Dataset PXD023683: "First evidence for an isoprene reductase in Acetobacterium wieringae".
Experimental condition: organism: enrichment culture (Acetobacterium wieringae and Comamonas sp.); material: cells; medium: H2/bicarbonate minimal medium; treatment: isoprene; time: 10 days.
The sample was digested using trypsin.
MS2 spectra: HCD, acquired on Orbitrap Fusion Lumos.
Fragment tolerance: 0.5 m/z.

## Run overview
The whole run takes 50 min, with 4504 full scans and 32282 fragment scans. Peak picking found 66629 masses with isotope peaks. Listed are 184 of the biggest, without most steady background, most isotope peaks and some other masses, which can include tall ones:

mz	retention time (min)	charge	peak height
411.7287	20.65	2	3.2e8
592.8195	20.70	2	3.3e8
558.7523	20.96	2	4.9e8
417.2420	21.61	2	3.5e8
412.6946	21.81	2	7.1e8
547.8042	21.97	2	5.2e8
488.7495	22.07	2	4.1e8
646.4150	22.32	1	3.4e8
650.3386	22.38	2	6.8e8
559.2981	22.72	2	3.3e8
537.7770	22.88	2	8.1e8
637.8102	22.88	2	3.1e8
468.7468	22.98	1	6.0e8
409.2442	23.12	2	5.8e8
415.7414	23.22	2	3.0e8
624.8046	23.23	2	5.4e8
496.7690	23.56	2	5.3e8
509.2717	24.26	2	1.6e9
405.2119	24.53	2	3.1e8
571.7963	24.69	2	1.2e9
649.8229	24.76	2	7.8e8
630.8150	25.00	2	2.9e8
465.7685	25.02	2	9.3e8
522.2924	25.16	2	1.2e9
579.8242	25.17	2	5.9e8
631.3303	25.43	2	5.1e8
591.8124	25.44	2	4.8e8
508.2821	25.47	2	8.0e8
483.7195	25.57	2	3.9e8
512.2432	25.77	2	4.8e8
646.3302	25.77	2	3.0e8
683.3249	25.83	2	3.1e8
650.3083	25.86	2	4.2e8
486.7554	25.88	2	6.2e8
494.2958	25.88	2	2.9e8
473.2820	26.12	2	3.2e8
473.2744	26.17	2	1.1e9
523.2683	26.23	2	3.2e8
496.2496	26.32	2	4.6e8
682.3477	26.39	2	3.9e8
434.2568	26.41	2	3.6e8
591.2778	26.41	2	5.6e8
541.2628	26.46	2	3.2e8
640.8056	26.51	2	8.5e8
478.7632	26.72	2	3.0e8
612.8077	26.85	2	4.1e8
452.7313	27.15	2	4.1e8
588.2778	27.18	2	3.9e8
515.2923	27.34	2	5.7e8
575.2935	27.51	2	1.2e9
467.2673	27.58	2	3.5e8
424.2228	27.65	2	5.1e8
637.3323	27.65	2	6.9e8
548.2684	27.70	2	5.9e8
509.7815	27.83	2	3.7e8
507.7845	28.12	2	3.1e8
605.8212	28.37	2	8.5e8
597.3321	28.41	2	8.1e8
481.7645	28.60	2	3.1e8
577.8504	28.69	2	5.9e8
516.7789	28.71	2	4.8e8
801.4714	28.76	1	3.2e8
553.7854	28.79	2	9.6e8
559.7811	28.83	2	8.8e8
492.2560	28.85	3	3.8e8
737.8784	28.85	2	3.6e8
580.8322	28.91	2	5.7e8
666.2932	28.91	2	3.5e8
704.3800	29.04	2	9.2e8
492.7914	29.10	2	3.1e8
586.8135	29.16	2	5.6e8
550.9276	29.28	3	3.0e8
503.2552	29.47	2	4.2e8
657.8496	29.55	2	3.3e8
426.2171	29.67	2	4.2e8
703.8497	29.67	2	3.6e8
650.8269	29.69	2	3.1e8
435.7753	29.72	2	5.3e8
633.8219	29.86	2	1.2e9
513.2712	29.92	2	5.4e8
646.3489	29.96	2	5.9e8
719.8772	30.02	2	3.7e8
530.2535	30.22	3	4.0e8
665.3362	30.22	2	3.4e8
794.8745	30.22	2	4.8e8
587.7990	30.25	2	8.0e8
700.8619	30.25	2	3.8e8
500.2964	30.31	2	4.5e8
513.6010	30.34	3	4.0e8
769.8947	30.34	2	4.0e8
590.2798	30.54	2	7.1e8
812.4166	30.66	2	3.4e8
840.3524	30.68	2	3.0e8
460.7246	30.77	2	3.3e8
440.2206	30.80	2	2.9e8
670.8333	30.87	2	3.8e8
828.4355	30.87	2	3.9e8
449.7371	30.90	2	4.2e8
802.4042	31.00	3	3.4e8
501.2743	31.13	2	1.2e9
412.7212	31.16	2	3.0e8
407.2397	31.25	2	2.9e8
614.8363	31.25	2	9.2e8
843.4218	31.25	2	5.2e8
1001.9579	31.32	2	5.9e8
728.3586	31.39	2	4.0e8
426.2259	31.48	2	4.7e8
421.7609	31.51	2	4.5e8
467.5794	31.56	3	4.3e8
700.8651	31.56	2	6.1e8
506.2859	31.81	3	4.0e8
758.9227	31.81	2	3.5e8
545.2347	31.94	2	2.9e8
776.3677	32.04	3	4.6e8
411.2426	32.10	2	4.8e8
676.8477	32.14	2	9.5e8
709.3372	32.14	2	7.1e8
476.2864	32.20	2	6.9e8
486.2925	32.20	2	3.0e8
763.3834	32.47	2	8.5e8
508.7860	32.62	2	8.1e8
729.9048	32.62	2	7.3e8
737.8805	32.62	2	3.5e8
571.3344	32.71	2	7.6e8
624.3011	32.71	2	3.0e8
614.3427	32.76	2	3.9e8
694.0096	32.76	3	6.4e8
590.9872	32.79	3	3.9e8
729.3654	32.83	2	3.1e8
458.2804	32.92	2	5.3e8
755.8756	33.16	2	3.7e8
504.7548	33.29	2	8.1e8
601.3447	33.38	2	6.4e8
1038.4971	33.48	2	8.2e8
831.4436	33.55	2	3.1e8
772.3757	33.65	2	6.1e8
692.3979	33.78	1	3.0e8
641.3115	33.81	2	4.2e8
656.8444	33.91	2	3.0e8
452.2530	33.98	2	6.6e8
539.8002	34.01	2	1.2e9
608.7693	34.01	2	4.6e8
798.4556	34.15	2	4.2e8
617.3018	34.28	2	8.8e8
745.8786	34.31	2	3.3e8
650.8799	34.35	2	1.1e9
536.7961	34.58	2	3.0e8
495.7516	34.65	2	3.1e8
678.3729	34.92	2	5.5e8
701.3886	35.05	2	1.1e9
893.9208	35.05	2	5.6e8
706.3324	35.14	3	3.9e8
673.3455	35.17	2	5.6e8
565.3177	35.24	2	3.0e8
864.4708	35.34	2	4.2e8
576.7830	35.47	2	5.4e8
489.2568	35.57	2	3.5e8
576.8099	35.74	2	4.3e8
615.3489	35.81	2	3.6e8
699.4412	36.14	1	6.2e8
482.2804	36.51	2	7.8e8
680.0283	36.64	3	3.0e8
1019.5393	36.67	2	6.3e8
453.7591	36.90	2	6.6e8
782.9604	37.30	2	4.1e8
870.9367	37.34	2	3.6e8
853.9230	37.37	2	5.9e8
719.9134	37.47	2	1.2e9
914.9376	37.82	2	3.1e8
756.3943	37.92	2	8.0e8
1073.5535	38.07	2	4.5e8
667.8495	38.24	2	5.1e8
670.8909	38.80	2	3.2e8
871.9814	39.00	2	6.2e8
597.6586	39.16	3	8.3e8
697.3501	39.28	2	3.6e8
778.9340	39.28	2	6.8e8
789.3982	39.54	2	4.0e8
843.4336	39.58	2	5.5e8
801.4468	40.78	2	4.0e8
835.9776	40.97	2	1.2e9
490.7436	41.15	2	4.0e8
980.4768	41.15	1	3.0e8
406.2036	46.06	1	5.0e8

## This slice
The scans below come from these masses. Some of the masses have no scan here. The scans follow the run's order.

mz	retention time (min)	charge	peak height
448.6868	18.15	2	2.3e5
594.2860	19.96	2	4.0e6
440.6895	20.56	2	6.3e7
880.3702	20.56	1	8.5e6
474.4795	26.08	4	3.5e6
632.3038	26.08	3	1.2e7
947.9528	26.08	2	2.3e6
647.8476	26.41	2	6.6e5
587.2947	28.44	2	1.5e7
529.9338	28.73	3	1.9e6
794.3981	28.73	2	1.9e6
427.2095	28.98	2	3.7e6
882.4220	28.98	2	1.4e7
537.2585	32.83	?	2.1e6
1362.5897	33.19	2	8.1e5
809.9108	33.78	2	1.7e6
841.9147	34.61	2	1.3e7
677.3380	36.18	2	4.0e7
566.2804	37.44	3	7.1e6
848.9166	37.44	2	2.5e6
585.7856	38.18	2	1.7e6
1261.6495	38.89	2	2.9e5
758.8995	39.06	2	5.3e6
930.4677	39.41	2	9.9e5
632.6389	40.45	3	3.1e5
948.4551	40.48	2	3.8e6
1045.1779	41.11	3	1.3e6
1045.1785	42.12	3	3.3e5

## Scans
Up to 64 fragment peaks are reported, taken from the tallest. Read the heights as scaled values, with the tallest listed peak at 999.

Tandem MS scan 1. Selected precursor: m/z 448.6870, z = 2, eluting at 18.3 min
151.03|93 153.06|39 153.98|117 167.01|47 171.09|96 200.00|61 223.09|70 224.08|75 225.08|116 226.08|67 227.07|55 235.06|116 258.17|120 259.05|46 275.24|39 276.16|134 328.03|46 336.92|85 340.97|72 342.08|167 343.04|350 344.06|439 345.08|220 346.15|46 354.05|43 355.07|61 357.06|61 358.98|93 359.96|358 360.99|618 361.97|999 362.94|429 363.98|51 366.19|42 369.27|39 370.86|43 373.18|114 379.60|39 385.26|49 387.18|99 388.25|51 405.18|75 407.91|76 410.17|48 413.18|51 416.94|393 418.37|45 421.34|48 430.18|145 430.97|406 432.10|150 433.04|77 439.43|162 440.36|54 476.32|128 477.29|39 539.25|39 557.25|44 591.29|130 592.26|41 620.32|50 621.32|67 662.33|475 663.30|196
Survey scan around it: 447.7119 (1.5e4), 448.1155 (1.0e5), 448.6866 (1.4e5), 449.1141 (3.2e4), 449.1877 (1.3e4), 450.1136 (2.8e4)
Peptide call: SM(+15.99)ADAEEK [probable]
Labelled peaks: 662.33 (y_6), 663.30 (y_6 13C), 276.16 (y_2), 591.29 (y_5), 476.32 (y_4), 258.17 (y_2-H2O), 235.06 (b_2), 387.18 (y_3-H2O), 405.18 (y_3), 621.32 (b_6), 592.26 (y_5 13C), 477.29 (y_4 13C)

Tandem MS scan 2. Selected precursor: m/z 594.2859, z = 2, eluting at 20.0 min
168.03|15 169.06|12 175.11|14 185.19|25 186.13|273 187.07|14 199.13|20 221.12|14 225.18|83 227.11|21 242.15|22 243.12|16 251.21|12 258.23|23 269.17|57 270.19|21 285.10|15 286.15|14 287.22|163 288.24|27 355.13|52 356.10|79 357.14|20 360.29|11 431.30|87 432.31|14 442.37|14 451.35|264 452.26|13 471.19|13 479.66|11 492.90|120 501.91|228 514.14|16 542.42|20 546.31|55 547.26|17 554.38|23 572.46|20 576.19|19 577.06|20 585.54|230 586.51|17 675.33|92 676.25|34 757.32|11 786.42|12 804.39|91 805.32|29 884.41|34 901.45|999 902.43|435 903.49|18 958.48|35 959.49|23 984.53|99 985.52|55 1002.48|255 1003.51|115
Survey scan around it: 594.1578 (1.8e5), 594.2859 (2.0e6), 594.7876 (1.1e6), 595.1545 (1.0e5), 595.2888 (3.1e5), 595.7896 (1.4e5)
Peptide call: GKTPEEDAANR [confident]
Labelled peaks: 901.45 (y_8), 902.43 (y_8 13C), 186.13 (b_2), 451.35 (y_8 2+), 1002.48 (y_9), 585.54 (precursor-H2O 2+), 501.91 (y_9 2+), 287.22 (b_3), 492.90 (y_9-H2O 2+), 1003.51 (y_9 13C), 984.53 (y_9-H2O), 675.33 (y_6), 804.39 (y_7), 431.30 (y_4), 269.17 (b_3-H2O), 546.31 (y_5), 676.25 (y_6 13C), 884.41 (y_8-NH3), 805.32 (y_7 13C), 547.26 (y_5 13C), 432.31 (y_4 13C), 175.11 (y_1)

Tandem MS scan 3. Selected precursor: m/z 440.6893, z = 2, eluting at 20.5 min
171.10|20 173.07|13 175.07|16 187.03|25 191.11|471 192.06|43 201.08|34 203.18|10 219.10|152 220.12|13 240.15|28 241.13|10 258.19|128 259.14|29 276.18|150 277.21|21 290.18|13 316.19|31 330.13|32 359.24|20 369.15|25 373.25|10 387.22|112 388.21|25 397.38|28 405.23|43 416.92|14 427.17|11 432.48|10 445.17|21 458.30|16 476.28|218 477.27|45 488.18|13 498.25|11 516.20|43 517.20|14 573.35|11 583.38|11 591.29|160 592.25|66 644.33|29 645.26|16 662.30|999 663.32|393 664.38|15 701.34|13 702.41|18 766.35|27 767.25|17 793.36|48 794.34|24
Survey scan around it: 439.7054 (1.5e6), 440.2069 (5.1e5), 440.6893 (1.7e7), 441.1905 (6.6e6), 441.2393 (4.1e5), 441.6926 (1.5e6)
Compared with scan 1, this peptide measures about 16.00 Da lighter. Shared peaks include that scan's y_2, y_4, y_5 and y_6. Shifted by that mass: scan 1's b_2 to 219.10.
Peptide call: SMADAEEK [confident]
Labelled peaks: 662.30 (y_6), 191.11 (a_2), 663.32 (y_6 13C), 476.28 (y_4), 591.29 (y_5), 219.10 (b_2), 276.18 (y_2), 258.19 (y_2-H2O), 387.22 (y_3-H2O or b_4-H2O), 592.25 (y_5 13C), 793.36 (y_7), 477.27 (y_4 13C), 201.08 (b_2-H2O), 644.33 (y_6-H2O), 397.38 (y_7 2+), 794.34 (y_7 13C)

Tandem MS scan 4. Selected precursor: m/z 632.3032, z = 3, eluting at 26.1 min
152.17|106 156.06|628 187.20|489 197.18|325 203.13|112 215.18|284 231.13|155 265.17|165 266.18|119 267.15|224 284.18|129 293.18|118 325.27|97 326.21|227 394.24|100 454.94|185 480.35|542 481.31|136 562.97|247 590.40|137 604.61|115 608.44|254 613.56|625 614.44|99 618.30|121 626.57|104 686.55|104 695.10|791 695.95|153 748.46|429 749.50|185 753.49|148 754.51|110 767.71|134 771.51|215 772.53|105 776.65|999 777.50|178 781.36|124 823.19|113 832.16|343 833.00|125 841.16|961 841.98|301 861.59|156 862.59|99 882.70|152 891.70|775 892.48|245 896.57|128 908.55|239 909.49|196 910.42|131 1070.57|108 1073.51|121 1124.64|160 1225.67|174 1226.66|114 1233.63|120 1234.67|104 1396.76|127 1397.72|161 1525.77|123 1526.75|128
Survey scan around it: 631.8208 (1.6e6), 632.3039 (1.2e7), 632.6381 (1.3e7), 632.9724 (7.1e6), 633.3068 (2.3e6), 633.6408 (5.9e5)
Peptide call: LTEYYTSEHYKPVQH [confident]
Labelled peaks: 776.65 (y_12 2+), 841.16 (y_13 2+), 695.10 (y_11 2+), 891.70 (y_14 2+), 156.06 (y_1), 613.56 (y_10 2+), 480.35 (y_4), 187.20 (a_2), 832.16 (y_13-H2O 2+), 197.18 (b_2-H2O), 215.18 (b_2), 608.44 (y_5), 562.97 (y_9 2+ or b_9 2+), 908.55 (y_7), 326.21 (b_3-H2O), 267.15 (y_2-NH3), 771.51 (y_6), 454.94 (y_7 2+), 1225.67 (y_10), 1397.72 (b_11-H2O), 1124.64 (y_9 or b_9), 861.59 (b_14-H2O 2+), 753.49 (y_6-H2O or b_6-H2O), 590.40 (y_5-H2O), 481.31 (y_4 13C), 284.18 (y_2), 1226.66 (y_10 13C), 772.53 (y_6 13C), 626.57 (precursor-H2O 3+)

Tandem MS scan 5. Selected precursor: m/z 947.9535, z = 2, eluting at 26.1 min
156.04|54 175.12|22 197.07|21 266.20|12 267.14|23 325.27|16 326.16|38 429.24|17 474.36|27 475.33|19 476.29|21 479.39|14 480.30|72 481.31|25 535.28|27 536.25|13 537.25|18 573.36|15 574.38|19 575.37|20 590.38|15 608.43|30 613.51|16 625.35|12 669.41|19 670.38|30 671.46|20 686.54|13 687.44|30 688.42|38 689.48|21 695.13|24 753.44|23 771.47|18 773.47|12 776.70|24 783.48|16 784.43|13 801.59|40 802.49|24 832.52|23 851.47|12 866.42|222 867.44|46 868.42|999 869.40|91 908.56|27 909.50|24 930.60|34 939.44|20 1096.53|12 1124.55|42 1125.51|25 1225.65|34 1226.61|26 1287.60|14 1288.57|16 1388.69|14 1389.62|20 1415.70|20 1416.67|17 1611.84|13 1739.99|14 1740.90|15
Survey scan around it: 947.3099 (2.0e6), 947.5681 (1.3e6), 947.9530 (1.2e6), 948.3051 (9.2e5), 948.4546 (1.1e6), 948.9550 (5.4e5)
Same neutral mass as scan 4, at another charge and at about the same time. Recurring here: that scan's y_1, y_4, y_5, y_7, y_10, y_11 2+ and y_12 2+.
Peptide call: LTEYYTSEHYKPVQH [confident]
Labelled peaks: 480.30 (y_4), 156.04 (y_1), 326.16 (b_3-H2O), 1225.65 (y_10), 608.43 (y_5), 670.38 (b_5), 908.56 (y_7), 1226.61 (y_10 13C), 481.31 (y_4 13C), 695.13 (y_11 2+), 776.70 (y_12 2+), 267.14 (y_2-NH3), 197.07 (b_2-H2O), 1415.70 (b_11), 1416.67 (b_11 13C), 1287.60 (b_10), 1611.84 (b_13), 266.20 (y_2-H2O)

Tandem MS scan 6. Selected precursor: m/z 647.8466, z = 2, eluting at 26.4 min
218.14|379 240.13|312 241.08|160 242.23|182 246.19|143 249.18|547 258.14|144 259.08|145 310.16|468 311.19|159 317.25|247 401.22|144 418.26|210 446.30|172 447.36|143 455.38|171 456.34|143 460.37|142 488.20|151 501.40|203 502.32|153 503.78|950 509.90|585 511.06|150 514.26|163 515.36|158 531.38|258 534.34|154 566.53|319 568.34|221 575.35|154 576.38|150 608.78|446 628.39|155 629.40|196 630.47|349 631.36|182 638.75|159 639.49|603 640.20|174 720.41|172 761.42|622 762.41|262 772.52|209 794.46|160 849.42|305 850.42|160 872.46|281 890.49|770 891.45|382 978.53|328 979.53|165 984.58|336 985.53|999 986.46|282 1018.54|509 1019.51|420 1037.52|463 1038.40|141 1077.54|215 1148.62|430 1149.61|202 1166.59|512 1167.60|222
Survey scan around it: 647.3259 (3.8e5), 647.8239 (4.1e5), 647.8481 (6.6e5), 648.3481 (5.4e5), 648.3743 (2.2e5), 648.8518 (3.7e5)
Peptide call: YLKEN(+0.98)DIATVK [probable]
Labelled peaks: 890.49 (y_8), 761.42 (y_7), 509.90 (y_9 2+), 249.18 (a_2), 1018.54 (y_9), 1148.62 (b_10), 1019.51 (y_9 13C), 891.45 (y_8 13C), 566.53 (y_10 2+), 872.46 (y_8-H2O), 762.41 (y_7 13C), 531.38 (y_5), 418.26 (y_4), 1149.61 (b_10 13C), 629.40 (y_6-NH3), 514.26 (y_5-NH3), 638.75 (precursor-H2O 2+), 628.39 (y_6-H2O), 534.34 (b_4), 259.08 (b_2-H2O), 401.22 (y_4-NH3), 246.19 (y_2)

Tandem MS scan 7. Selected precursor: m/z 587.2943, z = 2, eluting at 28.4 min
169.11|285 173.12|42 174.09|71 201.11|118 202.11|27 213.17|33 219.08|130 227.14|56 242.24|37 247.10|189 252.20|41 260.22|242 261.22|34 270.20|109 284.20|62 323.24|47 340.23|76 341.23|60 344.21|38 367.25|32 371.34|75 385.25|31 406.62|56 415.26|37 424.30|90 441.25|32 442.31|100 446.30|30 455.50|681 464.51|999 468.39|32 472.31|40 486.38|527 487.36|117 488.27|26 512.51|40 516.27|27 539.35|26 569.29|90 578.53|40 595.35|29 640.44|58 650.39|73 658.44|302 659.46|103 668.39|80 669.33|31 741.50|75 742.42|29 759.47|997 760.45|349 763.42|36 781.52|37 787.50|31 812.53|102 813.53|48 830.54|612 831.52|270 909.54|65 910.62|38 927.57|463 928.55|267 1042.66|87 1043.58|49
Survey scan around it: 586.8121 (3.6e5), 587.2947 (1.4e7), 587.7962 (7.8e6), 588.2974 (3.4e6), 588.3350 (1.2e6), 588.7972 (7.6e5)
Peptide call: MDPATATPELK [confident]
Labelled peaks: 464.51 (y_9 2+), 759.47 (y_7), 455.50 (y_9-H2O 2+), 830.54 (y_8), 486.38 (y_4), 927.57 (y_9), 760.45 (y_7 13C), 658.44 (y_6), 831.52 (y_8 13C), 928.55 (y_9 13C), 260.22 (y_2), 247.10 (b_2), 219.08 (a_2), 487.36 (y_4 13C), 659.46 (y_6 13C), 812.53 (y_8-H2O), 569.29 (b_6-H2O), 1042.66 (y_10), 741.50 (y_7-H2O), 909.54 (y_9-H2O), 640.44 (y_6-H2O), 1043.58 (y_10 13C), 344.21 (b_3), 242.24 (y_2-H2O), 415.26 (b_4), 468.39 (y_4-H2O), 516.27 (b_5)

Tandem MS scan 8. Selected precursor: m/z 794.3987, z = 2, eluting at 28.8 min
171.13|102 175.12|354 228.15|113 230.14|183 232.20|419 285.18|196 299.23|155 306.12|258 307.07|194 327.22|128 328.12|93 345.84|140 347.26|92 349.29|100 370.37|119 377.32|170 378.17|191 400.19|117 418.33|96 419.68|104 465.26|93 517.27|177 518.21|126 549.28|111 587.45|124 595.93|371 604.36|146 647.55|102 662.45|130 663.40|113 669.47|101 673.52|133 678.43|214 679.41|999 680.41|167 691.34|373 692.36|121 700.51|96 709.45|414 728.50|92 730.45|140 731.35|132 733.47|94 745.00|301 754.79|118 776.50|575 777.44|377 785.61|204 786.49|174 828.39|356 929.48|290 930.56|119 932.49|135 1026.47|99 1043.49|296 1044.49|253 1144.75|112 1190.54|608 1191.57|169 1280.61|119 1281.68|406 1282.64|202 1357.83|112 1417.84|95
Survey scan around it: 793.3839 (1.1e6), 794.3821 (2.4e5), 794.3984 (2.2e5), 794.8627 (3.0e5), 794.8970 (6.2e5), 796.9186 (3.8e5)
Peptide call: VAGGIFNTHSSVADGR [confident]
Labelled peaks: 1190.54 (y_11), 232.20 (y_2), 709.45 (y_14 2+), 691.34 (y_7), 595.93 (y_11 2+), 828.39 (y_8), 175.12 (y_1), 745.00 (y_15 2+), 1043.49 (y_10), 929.48 (y_9), 785.61 (precursor-H2O 2+), 285.18 (b_4), 517.27 (y_5), 1191.57 (y_11 13C), 604.36 (y_6), 692.36 (y_7 13C), 930.56 (y_9 13C), 400.19 (y_4-H2O), 228.15 (b_3), 171.13 (b_2), 1026.47 (y_10-NH3), 418.33 (y_4), 465.26 (y_9 2+), 347.26 (y_3)

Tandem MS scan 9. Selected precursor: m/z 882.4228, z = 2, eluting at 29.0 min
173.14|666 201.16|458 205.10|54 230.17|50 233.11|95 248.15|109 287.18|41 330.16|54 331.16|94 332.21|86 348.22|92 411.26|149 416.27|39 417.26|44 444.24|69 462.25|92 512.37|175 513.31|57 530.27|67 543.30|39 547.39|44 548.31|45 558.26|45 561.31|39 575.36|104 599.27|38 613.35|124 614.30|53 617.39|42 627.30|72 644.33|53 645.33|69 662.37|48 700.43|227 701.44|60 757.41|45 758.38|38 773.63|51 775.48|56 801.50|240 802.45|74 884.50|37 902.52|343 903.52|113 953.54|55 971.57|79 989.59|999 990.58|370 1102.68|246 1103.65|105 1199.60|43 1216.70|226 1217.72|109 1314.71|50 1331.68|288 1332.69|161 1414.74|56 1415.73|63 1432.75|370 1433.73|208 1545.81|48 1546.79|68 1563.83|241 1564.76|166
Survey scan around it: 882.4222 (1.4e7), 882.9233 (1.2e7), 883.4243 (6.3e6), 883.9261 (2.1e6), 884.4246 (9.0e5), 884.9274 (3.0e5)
Peptide call: TVMTDNLSTTSTTYTK [confident]
Labelled peaks: 989.59 (y_9), 173.14 (a_2), 201.16 (b_2), 1432.75 (y_13), 990.58 (y_9 13C), 902.52 (y_8), 1331.68 (y_12), 1102.68 (y_10), 1563.83 (y_14), 801.50 (y_7), 700.43 (y_6), 1216.70 (y_11), 1433.73 (y_13 13C), 512.37 (y_4), 1564.76 (y_14 13C), 1332.69 (y_12 13C), 411.26 (y_3), 613.35 (y_5), 903.52 (y_8 13C), 1217.72 (y_11 13C), 248.15 (y_2), 1103.65 (y_10 13C), 332.21 (b_3), 971.57 (y_9-H2O), 802.45 (y_7 13C), 645.33 (b_6-NH3), 1546.79 (y_14-NH3), 530.27 (b_5-H2O), 1415.73 (y_13-NH3), 701.44 (y_6 13C), 513.31 (y_4 13C), 1414.74 (y_13-H2O), 775.48 (b_7), 644.33 (b_6-H2O), 614.30 (y_5 13C), 230.17 (y_2-H2O), 1314.71 (y_12-NH3), 662.37 (b_6), 1545.81 (y_14-H2O), 548.31 (b_5), 757.41 (b_7-H2O), 1199.60 (y_11-NH3), 416.27 (b_4-NH3), 884.50 (y_8-H2O)

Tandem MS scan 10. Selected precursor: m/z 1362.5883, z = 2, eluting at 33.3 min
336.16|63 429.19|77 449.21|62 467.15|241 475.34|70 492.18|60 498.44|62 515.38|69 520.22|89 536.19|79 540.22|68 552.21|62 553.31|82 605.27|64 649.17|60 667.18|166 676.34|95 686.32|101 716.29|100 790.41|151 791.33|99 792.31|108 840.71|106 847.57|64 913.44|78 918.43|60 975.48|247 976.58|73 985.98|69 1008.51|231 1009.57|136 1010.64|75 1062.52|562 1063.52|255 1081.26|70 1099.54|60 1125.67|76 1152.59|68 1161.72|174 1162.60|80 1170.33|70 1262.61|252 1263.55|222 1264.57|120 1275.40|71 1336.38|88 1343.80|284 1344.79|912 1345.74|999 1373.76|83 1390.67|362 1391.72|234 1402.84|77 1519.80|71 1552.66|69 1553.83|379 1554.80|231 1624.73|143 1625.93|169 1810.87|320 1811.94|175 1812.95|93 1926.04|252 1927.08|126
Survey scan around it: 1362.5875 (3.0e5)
Peptide call: no reliable match

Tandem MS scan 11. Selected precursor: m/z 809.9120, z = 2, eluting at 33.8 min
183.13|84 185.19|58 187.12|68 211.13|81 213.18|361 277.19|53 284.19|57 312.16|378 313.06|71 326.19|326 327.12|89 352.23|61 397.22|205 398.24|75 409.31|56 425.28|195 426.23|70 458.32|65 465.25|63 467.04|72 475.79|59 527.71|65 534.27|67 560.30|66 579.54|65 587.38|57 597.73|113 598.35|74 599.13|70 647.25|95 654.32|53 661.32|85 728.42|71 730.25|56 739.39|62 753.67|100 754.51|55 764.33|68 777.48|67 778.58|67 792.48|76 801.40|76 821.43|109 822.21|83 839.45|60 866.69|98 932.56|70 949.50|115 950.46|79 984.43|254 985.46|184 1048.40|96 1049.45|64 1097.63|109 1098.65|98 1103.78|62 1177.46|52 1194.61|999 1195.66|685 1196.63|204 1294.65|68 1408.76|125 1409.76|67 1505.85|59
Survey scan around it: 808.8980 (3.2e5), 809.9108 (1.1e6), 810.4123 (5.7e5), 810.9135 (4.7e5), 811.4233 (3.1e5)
Peptide call: IPDVPIYC(+57.02)TENAVK [confident]
Labelled peaks: 1194.61 (y_10), 1195.66 (y_10 13C), 326.19 (b_3), 984.43 (y_8), 397.22 (a_4), 425.28 (b_4), 985.46 (y_8 13C), 1408.76 (y_12), 597.73 (y_10 2+), 821.43 (y_7), 1097.63 (y_9), 753.67 (y_13 2+), 647.25 (y_11 2+), 661.32 (y_6), 183.13 (a_2), 211.13 (b_2), 426.23 (b_4 13C), 1409.76 (y_12 13C), 560.30 (y_5), 1505.85 (y_13)

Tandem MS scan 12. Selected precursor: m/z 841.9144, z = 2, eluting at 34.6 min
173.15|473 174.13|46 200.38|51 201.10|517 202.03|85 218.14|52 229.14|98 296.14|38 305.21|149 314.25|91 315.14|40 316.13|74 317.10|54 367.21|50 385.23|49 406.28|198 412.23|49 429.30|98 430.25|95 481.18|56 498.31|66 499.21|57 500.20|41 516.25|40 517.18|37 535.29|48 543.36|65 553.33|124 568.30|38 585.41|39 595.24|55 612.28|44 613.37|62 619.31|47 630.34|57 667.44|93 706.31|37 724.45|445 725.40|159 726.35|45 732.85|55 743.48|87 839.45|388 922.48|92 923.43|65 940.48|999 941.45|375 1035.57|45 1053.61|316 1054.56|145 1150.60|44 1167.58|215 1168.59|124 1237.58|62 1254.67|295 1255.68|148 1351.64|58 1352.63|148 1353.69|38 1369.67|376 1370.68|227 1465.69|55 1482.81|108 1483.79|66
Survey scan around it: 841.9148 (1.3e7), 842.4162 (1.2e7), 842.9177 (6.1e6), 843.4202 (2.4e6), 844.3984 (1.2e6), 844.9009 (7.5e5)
Peptide call: SLLDSNLTDGNFTSAK [confident]
Labelled peaks: 940.48 (y_9), 201.10 (b_2), 173.15 (a_2), 724.45 (y_7), 839.45 (y_8), 1369.67 (y_13), 941.45 (y_9 13C), 1053.61 (y_10), 1254.67 (y_12), 1370.68 (y_13 13C), 1167.58 (y_11), 406.28 (y_4), 305.21 (y_3), 1255.68 (y_12 13C), 1352.63 (y_13-NH3), 1054.56 (y_10 13C), 553.33 (y_5), 1168.59 (y_11 13C), 1482.81 (y_14), 429.30 (b_4), 667.44 (y_6), 922.48 (y_9-H2O), 314.25 (b_3), 743.48 (b_7), 1483.79 (y_14 13C), 498.31 (b_5-H2O), 1237.58 (y_12-NH3), 613.37 (b_6-NH3), 1351.64 (y_13-H2O), 630.34 (b_6), 218.14 (y_2), 535.29 (y_5-H2O), 1035.57 (y_10-H2O), 612.28 (b_6-H2O), 1150.60 (y_11-NH3), 516.25 (b_5), 296.14 (b_3-H2O), 1353.69 (y_13-NH3 13C), 706.31 (y_7-H2O)

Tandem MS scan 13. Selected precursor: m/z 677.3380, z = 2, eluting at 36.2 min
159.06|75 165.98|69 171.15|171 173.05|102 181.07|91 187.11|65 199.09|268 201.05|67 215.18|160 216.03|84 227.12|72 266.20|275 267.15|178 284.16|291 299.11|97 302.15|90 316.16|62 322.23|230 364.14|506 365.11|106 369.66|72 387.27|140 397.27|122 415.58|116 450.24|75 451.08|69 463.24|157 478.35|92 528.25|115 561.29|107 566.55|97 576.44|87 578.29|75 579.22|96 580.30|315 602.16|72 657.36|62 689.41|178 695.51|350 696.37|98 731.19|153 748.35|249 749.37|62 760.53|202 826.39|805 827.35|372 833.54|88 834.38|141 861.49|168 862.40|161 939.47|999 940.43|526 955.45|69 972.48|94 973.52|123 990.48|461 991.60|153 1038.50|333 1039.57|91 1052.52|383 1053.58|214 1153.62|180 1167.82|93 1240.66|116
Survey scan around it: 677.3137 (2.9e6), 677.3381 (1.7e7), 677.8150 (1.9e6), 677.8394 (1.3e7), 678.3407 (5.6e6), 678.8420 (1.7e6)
Peptide call: LSTILMDEEFR [confident]
Labelled peaks: 939.47 (y_7), 826.39 (y_6), 940.43 (y_7 13C), 1052.52 (y_8), 827.35 (y_6 13C), 695.51 (y_5), 580.30 (y_4), 284.16 (b_3-H2O), 322.23 (y_2), 1053.58 (y_8 13C), 1153.62 (y_9), 387.27 (a_4), 397.27 (b_4-H2O), 1240.66 (y_10), 528.25 (b_5), 173.05 (a_2), 696.37 (y_5 13C), 302.15 (b_3), 201.05 (b_2)

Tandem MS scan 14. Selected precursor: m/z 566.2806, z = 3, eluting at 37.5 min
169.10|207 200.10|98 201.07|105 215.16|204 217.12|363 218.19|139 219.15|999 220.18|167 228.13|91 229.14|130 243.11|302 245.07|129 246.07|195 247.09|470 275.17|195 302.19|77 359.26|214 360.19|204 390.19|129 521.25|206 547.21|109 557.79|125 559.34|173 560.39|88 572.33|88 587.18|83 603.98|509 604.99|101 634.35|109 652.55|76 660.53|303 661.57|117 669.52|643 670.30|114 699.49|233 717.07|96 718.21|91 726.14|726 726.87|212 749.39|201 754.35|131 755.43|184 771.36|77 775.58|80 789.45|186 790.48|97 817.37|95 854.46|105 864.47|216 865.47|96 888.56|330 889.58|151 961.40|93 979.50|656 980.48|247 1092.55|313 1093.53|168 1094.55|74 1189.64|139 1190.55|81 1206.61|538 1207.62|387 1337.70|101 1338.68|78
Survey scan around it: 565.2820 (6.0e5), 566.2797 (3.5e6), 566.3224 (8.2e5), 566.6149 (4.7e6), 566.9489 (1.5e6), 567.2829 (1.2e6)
Peptide call: FVLMNLDDDIMDKK [confident]
Labelled peaks: 219.15 (a_2), 726.14 (y_12 2+), 979.50 (y_8), 669.52 (y_11 2+), 1206.61 (y_10), 603.98 (y_10 2+), 247.09 (b_2), 1207.62 (y_10 13C), 1092.55 (y_9), 660.53 (y_11-H2O 2+), 980.48 (y_8 13C), 864.47 (y_7), 521.25 (y_4), 749.39 (y_6), 275.17 (y_2), 1093.53 (y_9 13C), 229.14 (b_2-H2O), 390.19 (y_3), 634.35 (y_5), 547.21 (y_9 2+), 1337.70 (y_11), 865.47 (y_7 13C), 961.40 (y_8-H2O), 775.58 (y_13 2+), 1338.68 (y_11 13C)

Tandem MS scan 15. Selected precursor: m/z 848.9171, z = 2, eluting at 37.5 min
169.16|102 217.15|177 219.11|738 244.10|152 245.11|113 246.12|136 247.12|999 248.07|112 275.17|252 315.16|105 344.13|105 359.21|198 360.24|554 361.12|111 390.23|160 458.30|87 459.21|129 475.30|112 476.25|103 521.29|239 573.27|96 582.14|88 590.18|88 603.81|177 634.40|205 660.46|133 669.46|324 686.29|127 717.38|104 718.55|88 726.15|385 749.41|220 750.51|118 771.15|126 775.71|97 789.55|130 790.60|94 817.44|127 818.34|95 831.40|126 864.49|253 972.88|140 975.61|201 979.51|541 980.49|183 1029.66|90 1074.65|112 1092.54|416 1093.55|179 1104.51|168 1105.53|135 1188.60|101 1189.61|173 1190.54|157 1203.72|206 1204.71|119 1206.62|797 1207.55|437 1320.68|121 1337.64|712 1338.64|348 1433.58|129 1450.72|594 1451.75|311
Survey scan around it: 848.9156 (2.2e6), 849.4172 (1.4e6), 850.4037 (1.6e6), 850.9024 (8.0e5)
Same neutral mass as scan 14, in a different charge state and at about the same time. The peaks in common include scan 14's y_7, y_8, y_9, y_10, y_10 2+, y_11, y_11 2+ and y_12 2+.
Peptide call: FVLMNLDDDIMDKK [confident]
Labelled peaks: 247.12 (b_2), 1206.62 (y_10), 219.11 (a_2), 1337.64 (y_11), 1450.72 (y_12), 360.24 (b_3), 979.51 (y_8), 1207.55 (y_10 13C), 1092.54 (y_9), 726.15 (y_12 2+), 1338.64 (y_11 13C), 669.46 (y_11 2+), 1451.75 (y_12 13C), 864.49 (y_7), 275.17 (y_2), 521.29 (y_4), 749.41 (y_6), 634.40 (y_5), 980.49 (y_8 13C), 1093.55 (y_9 13C), 603.81 (y_10 2+), 1189.61 (y_10-NH3), 390.23 (y_3), 1190.54 (y_10-NH3 13C), 750.51 (y_6 13C), 361.12 (b_3 13C), 1188.60 (y_10-H2O)

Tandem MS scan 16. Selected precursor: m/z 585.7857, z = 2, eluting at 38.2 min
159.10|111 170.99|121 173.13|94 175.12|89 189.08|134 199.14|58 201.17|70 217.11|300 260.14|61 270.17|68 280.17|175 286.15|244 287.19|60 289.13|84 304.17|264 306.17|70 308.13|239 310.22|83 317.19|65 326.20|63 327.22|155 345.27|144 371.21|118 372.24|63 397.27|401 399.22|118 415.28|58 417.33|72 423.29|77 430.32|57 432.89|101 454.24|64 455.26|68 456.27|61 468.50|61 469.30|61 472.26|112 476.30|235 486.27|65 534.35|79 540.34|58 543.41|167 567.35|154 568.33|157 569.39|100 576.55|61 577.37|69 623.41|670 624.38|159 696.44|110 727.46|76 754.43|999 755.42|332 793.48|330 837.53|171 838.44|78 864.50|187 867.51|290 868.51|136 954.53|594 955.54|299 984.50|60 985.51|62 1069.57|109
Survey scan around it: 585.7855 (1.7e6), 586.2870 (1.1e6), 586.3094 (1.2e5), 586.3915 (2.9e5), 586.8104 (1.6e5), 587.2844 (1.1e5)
Peptide call: TDSLMFMGLR [confident]
Labelled peaks: 754.43 (y_6), 623.41 (y_5), 954.53 (y_8), 755.42 (y_6 13C), 217.11 (b_2), 955.54 (y_8 13C), 867.51 (y_7), 304.17 (b_3), 286.15 (b_3-H2O), 476.30 (y_4), 624.38 (y_5 13C), 327.22 (y_3-H2O), 345.27 (y_3), 868.51 (y_7 13C), 189.08 (a_2), 399.22 (b_4-H2O), 1069.57 (y_9), 175.12 (y_1), 417.33 (b_4), 270.17 (y_2-H2O), 199.14 (b_2-H2O)

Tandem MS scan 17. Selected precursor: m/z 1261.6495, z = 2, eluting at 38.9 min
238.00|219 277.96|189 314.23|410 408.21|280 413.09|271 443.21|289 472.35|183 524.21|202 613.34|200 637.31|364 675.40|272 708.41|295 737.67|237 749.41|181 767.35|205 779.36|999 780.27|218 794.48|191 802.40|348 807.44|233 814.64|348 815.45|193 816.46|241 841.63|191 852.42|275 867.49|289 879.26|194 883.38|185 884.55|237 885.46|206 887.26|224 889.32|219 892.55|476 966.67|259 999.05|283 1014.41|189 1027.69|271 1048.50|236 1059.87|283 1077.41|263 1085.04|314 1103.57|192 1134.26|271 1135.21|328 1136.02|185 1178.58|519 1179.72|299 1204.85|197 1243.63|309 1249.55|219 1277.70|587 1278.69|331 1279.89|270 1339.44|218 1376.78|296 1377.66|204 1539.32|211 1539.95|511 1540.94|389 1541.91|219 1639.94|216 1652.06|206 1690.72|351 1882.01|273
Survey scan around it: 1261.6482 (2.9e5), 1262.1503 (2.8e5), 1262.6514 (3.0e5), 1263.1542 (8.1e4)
Peptide call: TVIVNDNQVYVVTNAIAANDFNK [confident]
Labelled peaks: 779.36 (y_7), 1277.70 (y_12), 1178.58 (y_11), 1539.95 (y_14), 892.55 (y_8), 314.23 (b_3), 1540.94 (y_14 13C), 637.31 (y_5), 1278.69 (y_12 13C), 1179.72 (y_11 13C), 1376.78 (y_13), 708.41 (y_6), 867.49 (b_8-NH3), 408.21 (y_3), 966.67 (b_9-NH3), 884.55 (b_8), 780.27 (y_7 13C), 1377.66 (y_13 13C)

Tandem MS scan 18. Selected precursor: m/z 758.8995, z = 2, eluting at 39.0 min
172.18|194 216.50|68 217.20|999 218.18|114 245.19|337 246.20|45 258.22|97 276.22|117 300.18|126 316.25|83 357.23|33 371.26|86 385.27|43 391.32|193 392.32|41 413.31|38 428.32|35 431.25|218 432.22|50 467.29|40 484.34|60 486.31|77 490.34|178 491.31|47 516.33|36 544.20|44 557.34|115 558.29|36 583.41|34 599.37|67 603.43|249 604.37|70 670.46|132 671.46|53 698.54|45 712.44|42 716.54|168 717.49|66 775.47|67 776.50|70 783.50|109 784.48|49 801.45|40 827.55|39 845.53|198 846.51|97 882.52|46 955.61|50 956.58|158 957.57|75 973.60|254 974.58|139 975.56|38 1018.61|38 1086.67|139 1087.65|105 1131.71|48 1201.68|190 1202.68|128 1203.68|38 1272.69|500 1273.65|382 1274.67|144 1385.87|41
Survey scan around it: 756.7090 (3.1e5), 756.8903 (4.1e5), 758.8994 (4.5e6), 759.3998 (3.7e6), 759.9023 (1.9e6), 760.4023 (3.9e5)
Peptide call: MIADIQEILVDEK [confident]
Labelled peaks: 217.20 (a_2), 1272.69 (y_11), 1273.65 (y_11 13C), 245.19 (b_2), 973.60 (y_8), 603.43 (y_5), 431.25 (b_4), 845.53 (y_7), 391.32 (y_3), 1201.68 (y_10), 490.34 (y_4), 716.54 (y_6), 956.58 (y_8-NH3), 1086.67 (y_9), 974.58 (y_8 13C), 1202.68 (y_10 13C), 276.22 (y_2), 783.50 (b_7-H2O), 1087.65 (y_9 13C), 258.22 (y_2-H2O), 846.51 (y_7 13C), 316.25 (b_3), 957.57 (y_8-NH3 13C), 604.37 (y_5 13C), 717.49 (y_6 13C), 955.61 (y_8-H2O), 432.22 (b_4 13C), 491.31 (y_4 13C), 698.54 (y_6-H2O), 392.32 (y_3 13C), 1385.87 (y_12), 801.45 (b_7), 827.55 (y_7-H2O), 413.31 (b_4-H2O), 516.33 (a_5)

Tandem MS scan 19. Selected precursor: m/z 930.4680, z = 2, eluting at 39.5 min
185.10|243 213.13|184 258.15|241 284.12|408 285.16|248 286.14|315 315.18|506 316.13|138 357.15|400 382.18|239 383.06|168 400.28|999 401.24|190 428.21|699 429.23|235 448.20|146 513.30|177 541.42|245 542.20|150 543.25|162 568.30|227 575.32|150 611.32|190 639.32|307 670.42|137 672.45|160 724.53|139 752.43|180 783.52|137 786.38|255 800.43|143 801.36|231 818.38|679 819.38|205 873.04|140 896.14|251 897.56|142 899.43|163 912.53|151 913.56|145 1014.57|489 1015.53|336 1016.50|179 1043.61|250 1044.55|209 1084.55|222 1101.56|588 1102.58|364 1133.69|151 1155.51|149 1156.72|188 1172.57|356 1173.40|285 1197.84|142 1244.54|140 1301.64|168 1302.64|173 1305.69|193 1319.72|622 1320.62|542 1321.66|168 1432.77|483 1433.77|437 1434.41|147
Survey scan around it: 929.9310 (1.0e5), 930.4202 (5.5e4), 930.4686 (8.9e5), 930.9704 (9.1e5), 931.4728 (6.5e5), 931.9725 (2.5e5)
Peptide call: AADGIIFASPVHFSGISGN [probable]
Labelled peaks: 400.28 (a_5), 428.21 (b_5), 818.38 (y_8), 1319.72 (y_13), 1101.56 (y_11), 1320.62 (y_13 13C), 315.18 (b_4), 1014.57 (y_10), 1432.77 (y_14), 1433.77 (y_14 13C), 1102.58 (y_11 13C), 1172.57 (y_12), 1015.53 (y_10 13C), 1173.40 (y_12 13C), 541.42 (b_6), 258.15 (b_3), 801.36 (y_8-NH3), 1084.55 (y_11-NH3), 819.38 (y_8 13C), 513.30 (a_6), 1302.64 (y_13-NH3), 1301.64 (y_13-H2O), 899.43 (y_9-H2O), 800.43 (y_8-H2O), 670.42 (b_7-H2O)

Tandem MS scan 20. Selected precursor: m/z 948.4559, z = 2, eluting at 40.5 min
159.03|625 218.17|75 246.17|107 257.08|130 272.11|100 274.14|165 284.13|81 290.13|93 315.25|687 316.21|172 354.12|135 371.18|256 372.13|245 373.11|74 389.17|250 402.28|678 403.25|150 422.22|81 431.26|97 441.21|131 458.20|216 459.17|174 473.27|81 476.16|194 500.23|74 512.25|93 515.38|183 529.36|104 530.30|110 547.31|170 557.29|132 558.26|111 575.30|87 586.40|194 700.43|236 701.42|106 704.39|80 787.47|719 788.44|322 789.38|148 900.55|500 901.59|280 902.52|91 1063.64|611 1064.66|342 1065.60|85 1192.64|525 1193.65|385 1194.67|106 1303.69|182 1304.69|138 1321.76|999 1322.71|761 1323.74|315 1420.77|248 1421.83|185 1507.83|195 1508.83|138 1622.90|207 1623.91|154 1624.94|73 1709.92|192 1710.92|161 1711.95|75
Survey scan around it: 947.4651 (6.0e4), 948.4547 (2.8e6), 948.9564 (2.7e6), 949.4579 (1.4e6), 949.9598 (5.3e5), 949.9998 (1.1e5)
Peptide call: WSDSVEEYLSNALSPAK [confident]
Labelled peaks: 1321.76 (y_12), 1322.71 (y_12 13C), 787.47 (y_8), 315.25 (y_3), 402.28 (y_4), 1063.64 (y_10), 1192.64 (y_11), 900.55 (y_9), 1193.65 (y_11 13C), 1064.66 (y_10 13C), 788.44 (y_8 13C), 901.59 (y_9 13C), 371.18 (b_3-H2O), 389.17 (b_3), 1420.77 (y_13), 700.43 (y_7), 458.20 (b_4-H2O), 1622.90 (y_15), 1507.83 (y_14), 476.16 (b_4), 586.40 (y_6), 1709.92 (y_16), 1421.83 (y_13 13C), 515.38 (y_5), 1303.69 (y_12-H2O), 547.31 (a_5), 274.14 (b_2), 1710.92 (y_16 13C), 1623.91 (y_15 13C), 403.25 (y_4 13C), 1508.83 (y_14 13C), 557.29 (b_5-H2O), 257.08 (b_2-NH3), 246.17 (a_2), 701.42 (y_7 13C), 575.30 (b_5), 704.39 (b_6), 218.17 (y_2)

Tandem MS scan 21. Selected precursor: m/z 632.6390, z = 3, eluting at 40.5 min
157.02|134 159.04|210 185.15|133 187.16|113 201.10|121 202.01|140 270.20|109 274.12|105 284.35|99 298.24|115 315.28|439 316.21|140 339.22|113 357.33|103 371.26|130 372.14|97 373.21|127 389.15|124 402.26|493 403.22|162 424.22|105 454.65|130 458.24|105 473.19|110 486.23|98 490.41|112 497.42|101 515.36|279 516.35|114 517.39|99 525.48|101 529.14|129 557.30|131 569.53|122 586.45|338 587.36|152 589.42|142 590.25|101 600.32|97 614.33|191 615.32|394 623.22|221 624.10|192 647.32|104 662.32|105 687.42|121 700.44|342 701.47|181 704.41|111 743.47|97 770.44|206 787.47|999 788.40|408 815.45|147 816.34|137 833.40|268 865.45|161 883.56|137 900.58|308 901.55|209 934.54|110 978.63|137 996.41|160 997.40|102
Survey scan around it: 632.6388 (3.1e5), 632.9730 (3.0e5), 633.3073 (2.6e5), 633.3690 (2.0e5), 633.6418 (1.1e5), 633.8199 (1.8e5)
The same neutral mass as scan 20, at another charge and at about the same time. The peaks in common include that scan's b_6, y_3, y_4, y_5, y_6, y_7, y_8 and y_9.
Peptide call: WSDSVEEYLSNALSPAK [confident]
Labelled peaks: 787.47 (y_8), 402.26 (y_4), 315.28 (y_3), 788.40 (y_8 13C), 700.44 (y_7), 586.45 (y_6), 900.58 (y_9), 515.36 (y_5), 833.40 (b_7), 901.55 (y_9 13C), 701.47 (y_7 13C), 403.22 (y_4 13C), 996.41 (b_8), 587.36 (y_6 13C), 883.56 (y_9-NH3), 557.30 (b_5-H2O), 389.15 (b_3), 298.24 (y_3-NH3), 516.35 (y_5 13C), 704.41 (b_6), 274.12 (b_2), 458.24 (b_4-H2O), 997.40 (b_8 13C)

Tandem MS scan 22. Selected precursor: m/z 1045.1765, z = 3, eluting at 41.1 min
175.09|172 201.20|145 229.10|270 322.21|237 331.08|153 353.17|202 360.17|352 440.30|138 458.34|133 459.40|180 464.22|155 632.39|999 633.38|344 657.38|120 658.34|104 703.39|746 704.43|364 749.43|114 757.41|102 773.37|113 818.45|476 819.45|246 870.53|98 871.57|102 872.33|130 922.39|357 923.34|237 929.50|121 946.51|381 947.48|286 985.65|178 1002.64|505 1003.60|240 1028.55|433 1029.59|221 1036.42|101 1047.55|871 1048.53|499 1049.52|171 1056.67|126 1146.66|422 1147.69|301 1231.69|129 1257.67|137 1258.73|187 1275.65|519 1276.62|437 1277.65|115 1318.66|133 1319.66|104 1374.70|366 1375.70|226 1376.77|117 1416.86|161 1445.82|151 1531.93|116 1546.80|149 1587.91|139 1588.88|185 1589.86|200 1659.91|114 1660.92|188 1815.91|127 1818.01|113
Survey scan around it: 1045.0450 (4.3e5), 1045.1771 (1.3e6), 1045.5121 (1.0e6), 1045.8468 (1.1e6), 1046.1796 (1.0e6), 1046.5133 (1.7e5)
Peptide call: DIMVSDNM(+15.99)PVLSPTATAVEVTQDAPNVFR [confident]
Labelled peaks: 632.39 (y_5), 1047.55 (y_9), 703.39 (y_6), 1275.65 (y_11), 1048.53 (y_9 13C), 818.45 (y_7), 1276.62 (y_11 13C), 1146.66 (y_10), 946.51 (y_8), 1374.70 (y_12), 704.43 (y_6 13C), 922.39 (b_8), 360.17 (b_3), 633.38 (y_5 13C), 1147.69 (y_10 13C), 947.48 (y_8 13C), 229.10 (b_2), 819.45 (y_7 13C), 923.34 (b_8 13C), 322.21 (y_2), 1375.70 (y_12 13C), 985.65 (b_19-H2O 2+), 175.09 (y_1), 1445.82 (y_13), 1546.80 (y_14), 201.20 (a_2), 1587.91 (b_15), 1257.67 (y_11-H2O), 1318.66 (b_12), 1231.69 (b_11), 1815.91 (y_17), 929.50 (y_8-NH3), 1319.66 (b_12 13C), 871.57 (b_17-H2O 2+), 757.41 (b_7-H2O)

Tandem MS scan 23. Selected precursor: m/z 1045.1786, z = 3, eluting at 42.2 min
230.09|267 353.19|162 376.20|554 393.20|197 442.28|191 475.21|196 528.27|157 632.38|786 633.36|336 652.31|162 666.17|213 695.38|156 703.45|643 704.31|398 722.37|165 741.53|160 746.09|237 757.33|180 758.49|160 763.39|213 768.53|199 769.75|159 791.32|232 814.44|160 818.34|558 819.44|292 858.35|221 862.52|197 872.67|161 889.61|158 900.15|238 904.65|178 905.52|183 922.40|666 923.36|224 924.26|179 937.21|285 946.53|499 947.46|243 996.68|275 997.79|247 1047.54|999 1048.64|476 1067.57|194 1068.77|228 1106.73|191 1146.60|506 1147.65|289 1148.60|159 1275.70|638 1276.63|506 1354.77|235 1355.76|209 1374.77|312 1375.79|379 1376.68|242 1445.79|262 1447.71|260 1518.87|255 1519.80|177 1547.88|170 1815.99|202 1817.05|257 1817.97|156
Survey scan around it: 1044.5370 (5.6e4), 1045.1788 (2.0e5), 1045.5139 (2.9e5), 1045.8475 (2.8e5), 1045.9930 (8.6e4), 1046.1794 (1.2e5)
Same precursor as scan 22. A modification may sit on another residue here, which would move the fragments between the two sites. Shared peaks include that scan's y_7, y_8, y_9, y_10, y_11, y_12, y_13 and y_17.
Peptide call: DIM(+15.99)VSDNMPVLSPTATAVEVTQDAPNVFR [confident]
Labelled peaks: 1047.54 (y_9), 632.38 (y_5), 922.40 (b_8), 703.45 (y_6), 1275.70 (y_11), 818.34 (y_7), 376.20 (b_3), 1146.60 (y_10), 1276.63 (y_11 13C), 946.53 (y_8), 1048.64 (y_9 13C), 633.36 (y_5 13C), 1374.77 (y_12), 819.44 (y_7 13C), 1147.65 (y_10 13C), 1445.79 (y_13), 1817.05 (y_17 13C), 947.46 (y_8 13C), 791.32 (b_7), 923.36 (b_8 13C), 763.39 (a_7), 1815.99 (y_17), 475.21 (b_4), 1106.73 (y_21 2+)

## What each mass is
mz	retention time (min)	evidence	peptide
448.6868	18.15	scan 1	SM(+15.99)ADAEEK
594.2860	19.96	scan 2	GKTPEEDAANR
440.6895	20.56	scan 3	SMADAEEK
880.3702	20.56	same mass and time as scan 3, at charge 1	SMADAEEK
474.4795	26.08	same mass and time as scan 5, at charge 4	LTEYYTSEHYKPVQH
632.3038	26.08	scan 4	LTEYYTSEHYKPVQH
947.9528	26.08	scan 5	LTEYYTSEHYKPVQH
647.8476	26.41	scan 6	YLKEN(+0.98)DIATVK
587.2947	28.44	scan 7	MDPATATPELK
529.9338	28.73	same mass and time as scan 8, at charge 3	VAGGIFNTHSSVADGR
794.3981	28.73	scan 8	VAGGIFNTHSSVADGR
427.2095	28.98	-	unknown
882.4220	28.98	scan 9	TVMTDNLSTTSTTYTK
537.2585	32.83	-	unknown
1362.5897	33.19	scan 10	unknown
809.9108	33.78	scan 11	IPDVPIYC(+57.02)TENAVK
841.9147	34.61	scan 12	SLLDSNLTDGNFTSAK
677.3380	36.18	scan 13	LSTILMDEEFR
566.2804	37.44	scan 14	FVLMNLDDDIMDKK
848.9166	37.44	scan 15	FVLMNLDDDIMDKK
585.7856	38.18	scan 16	TDSLMFMGLR
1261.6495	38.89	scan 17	TVIVNDNQVYVVTNAIAANDFNK
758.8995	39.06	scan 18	MIADIQEILVDEK
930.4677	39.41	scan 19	AADGIIFASPVHFSGISGN
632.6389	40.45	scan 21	WSDSVEEYLSNALSPAK
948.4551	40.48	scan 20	WSDSVEEYLSNALSPAK
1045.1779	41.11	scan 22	DIMVSDNM(+15.99)PVLSPTATAVEVTQDAPNVFR
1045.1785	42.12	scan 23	DIM(+15.99)VSDNMPVLSPTATAVEVTQDAPNVFR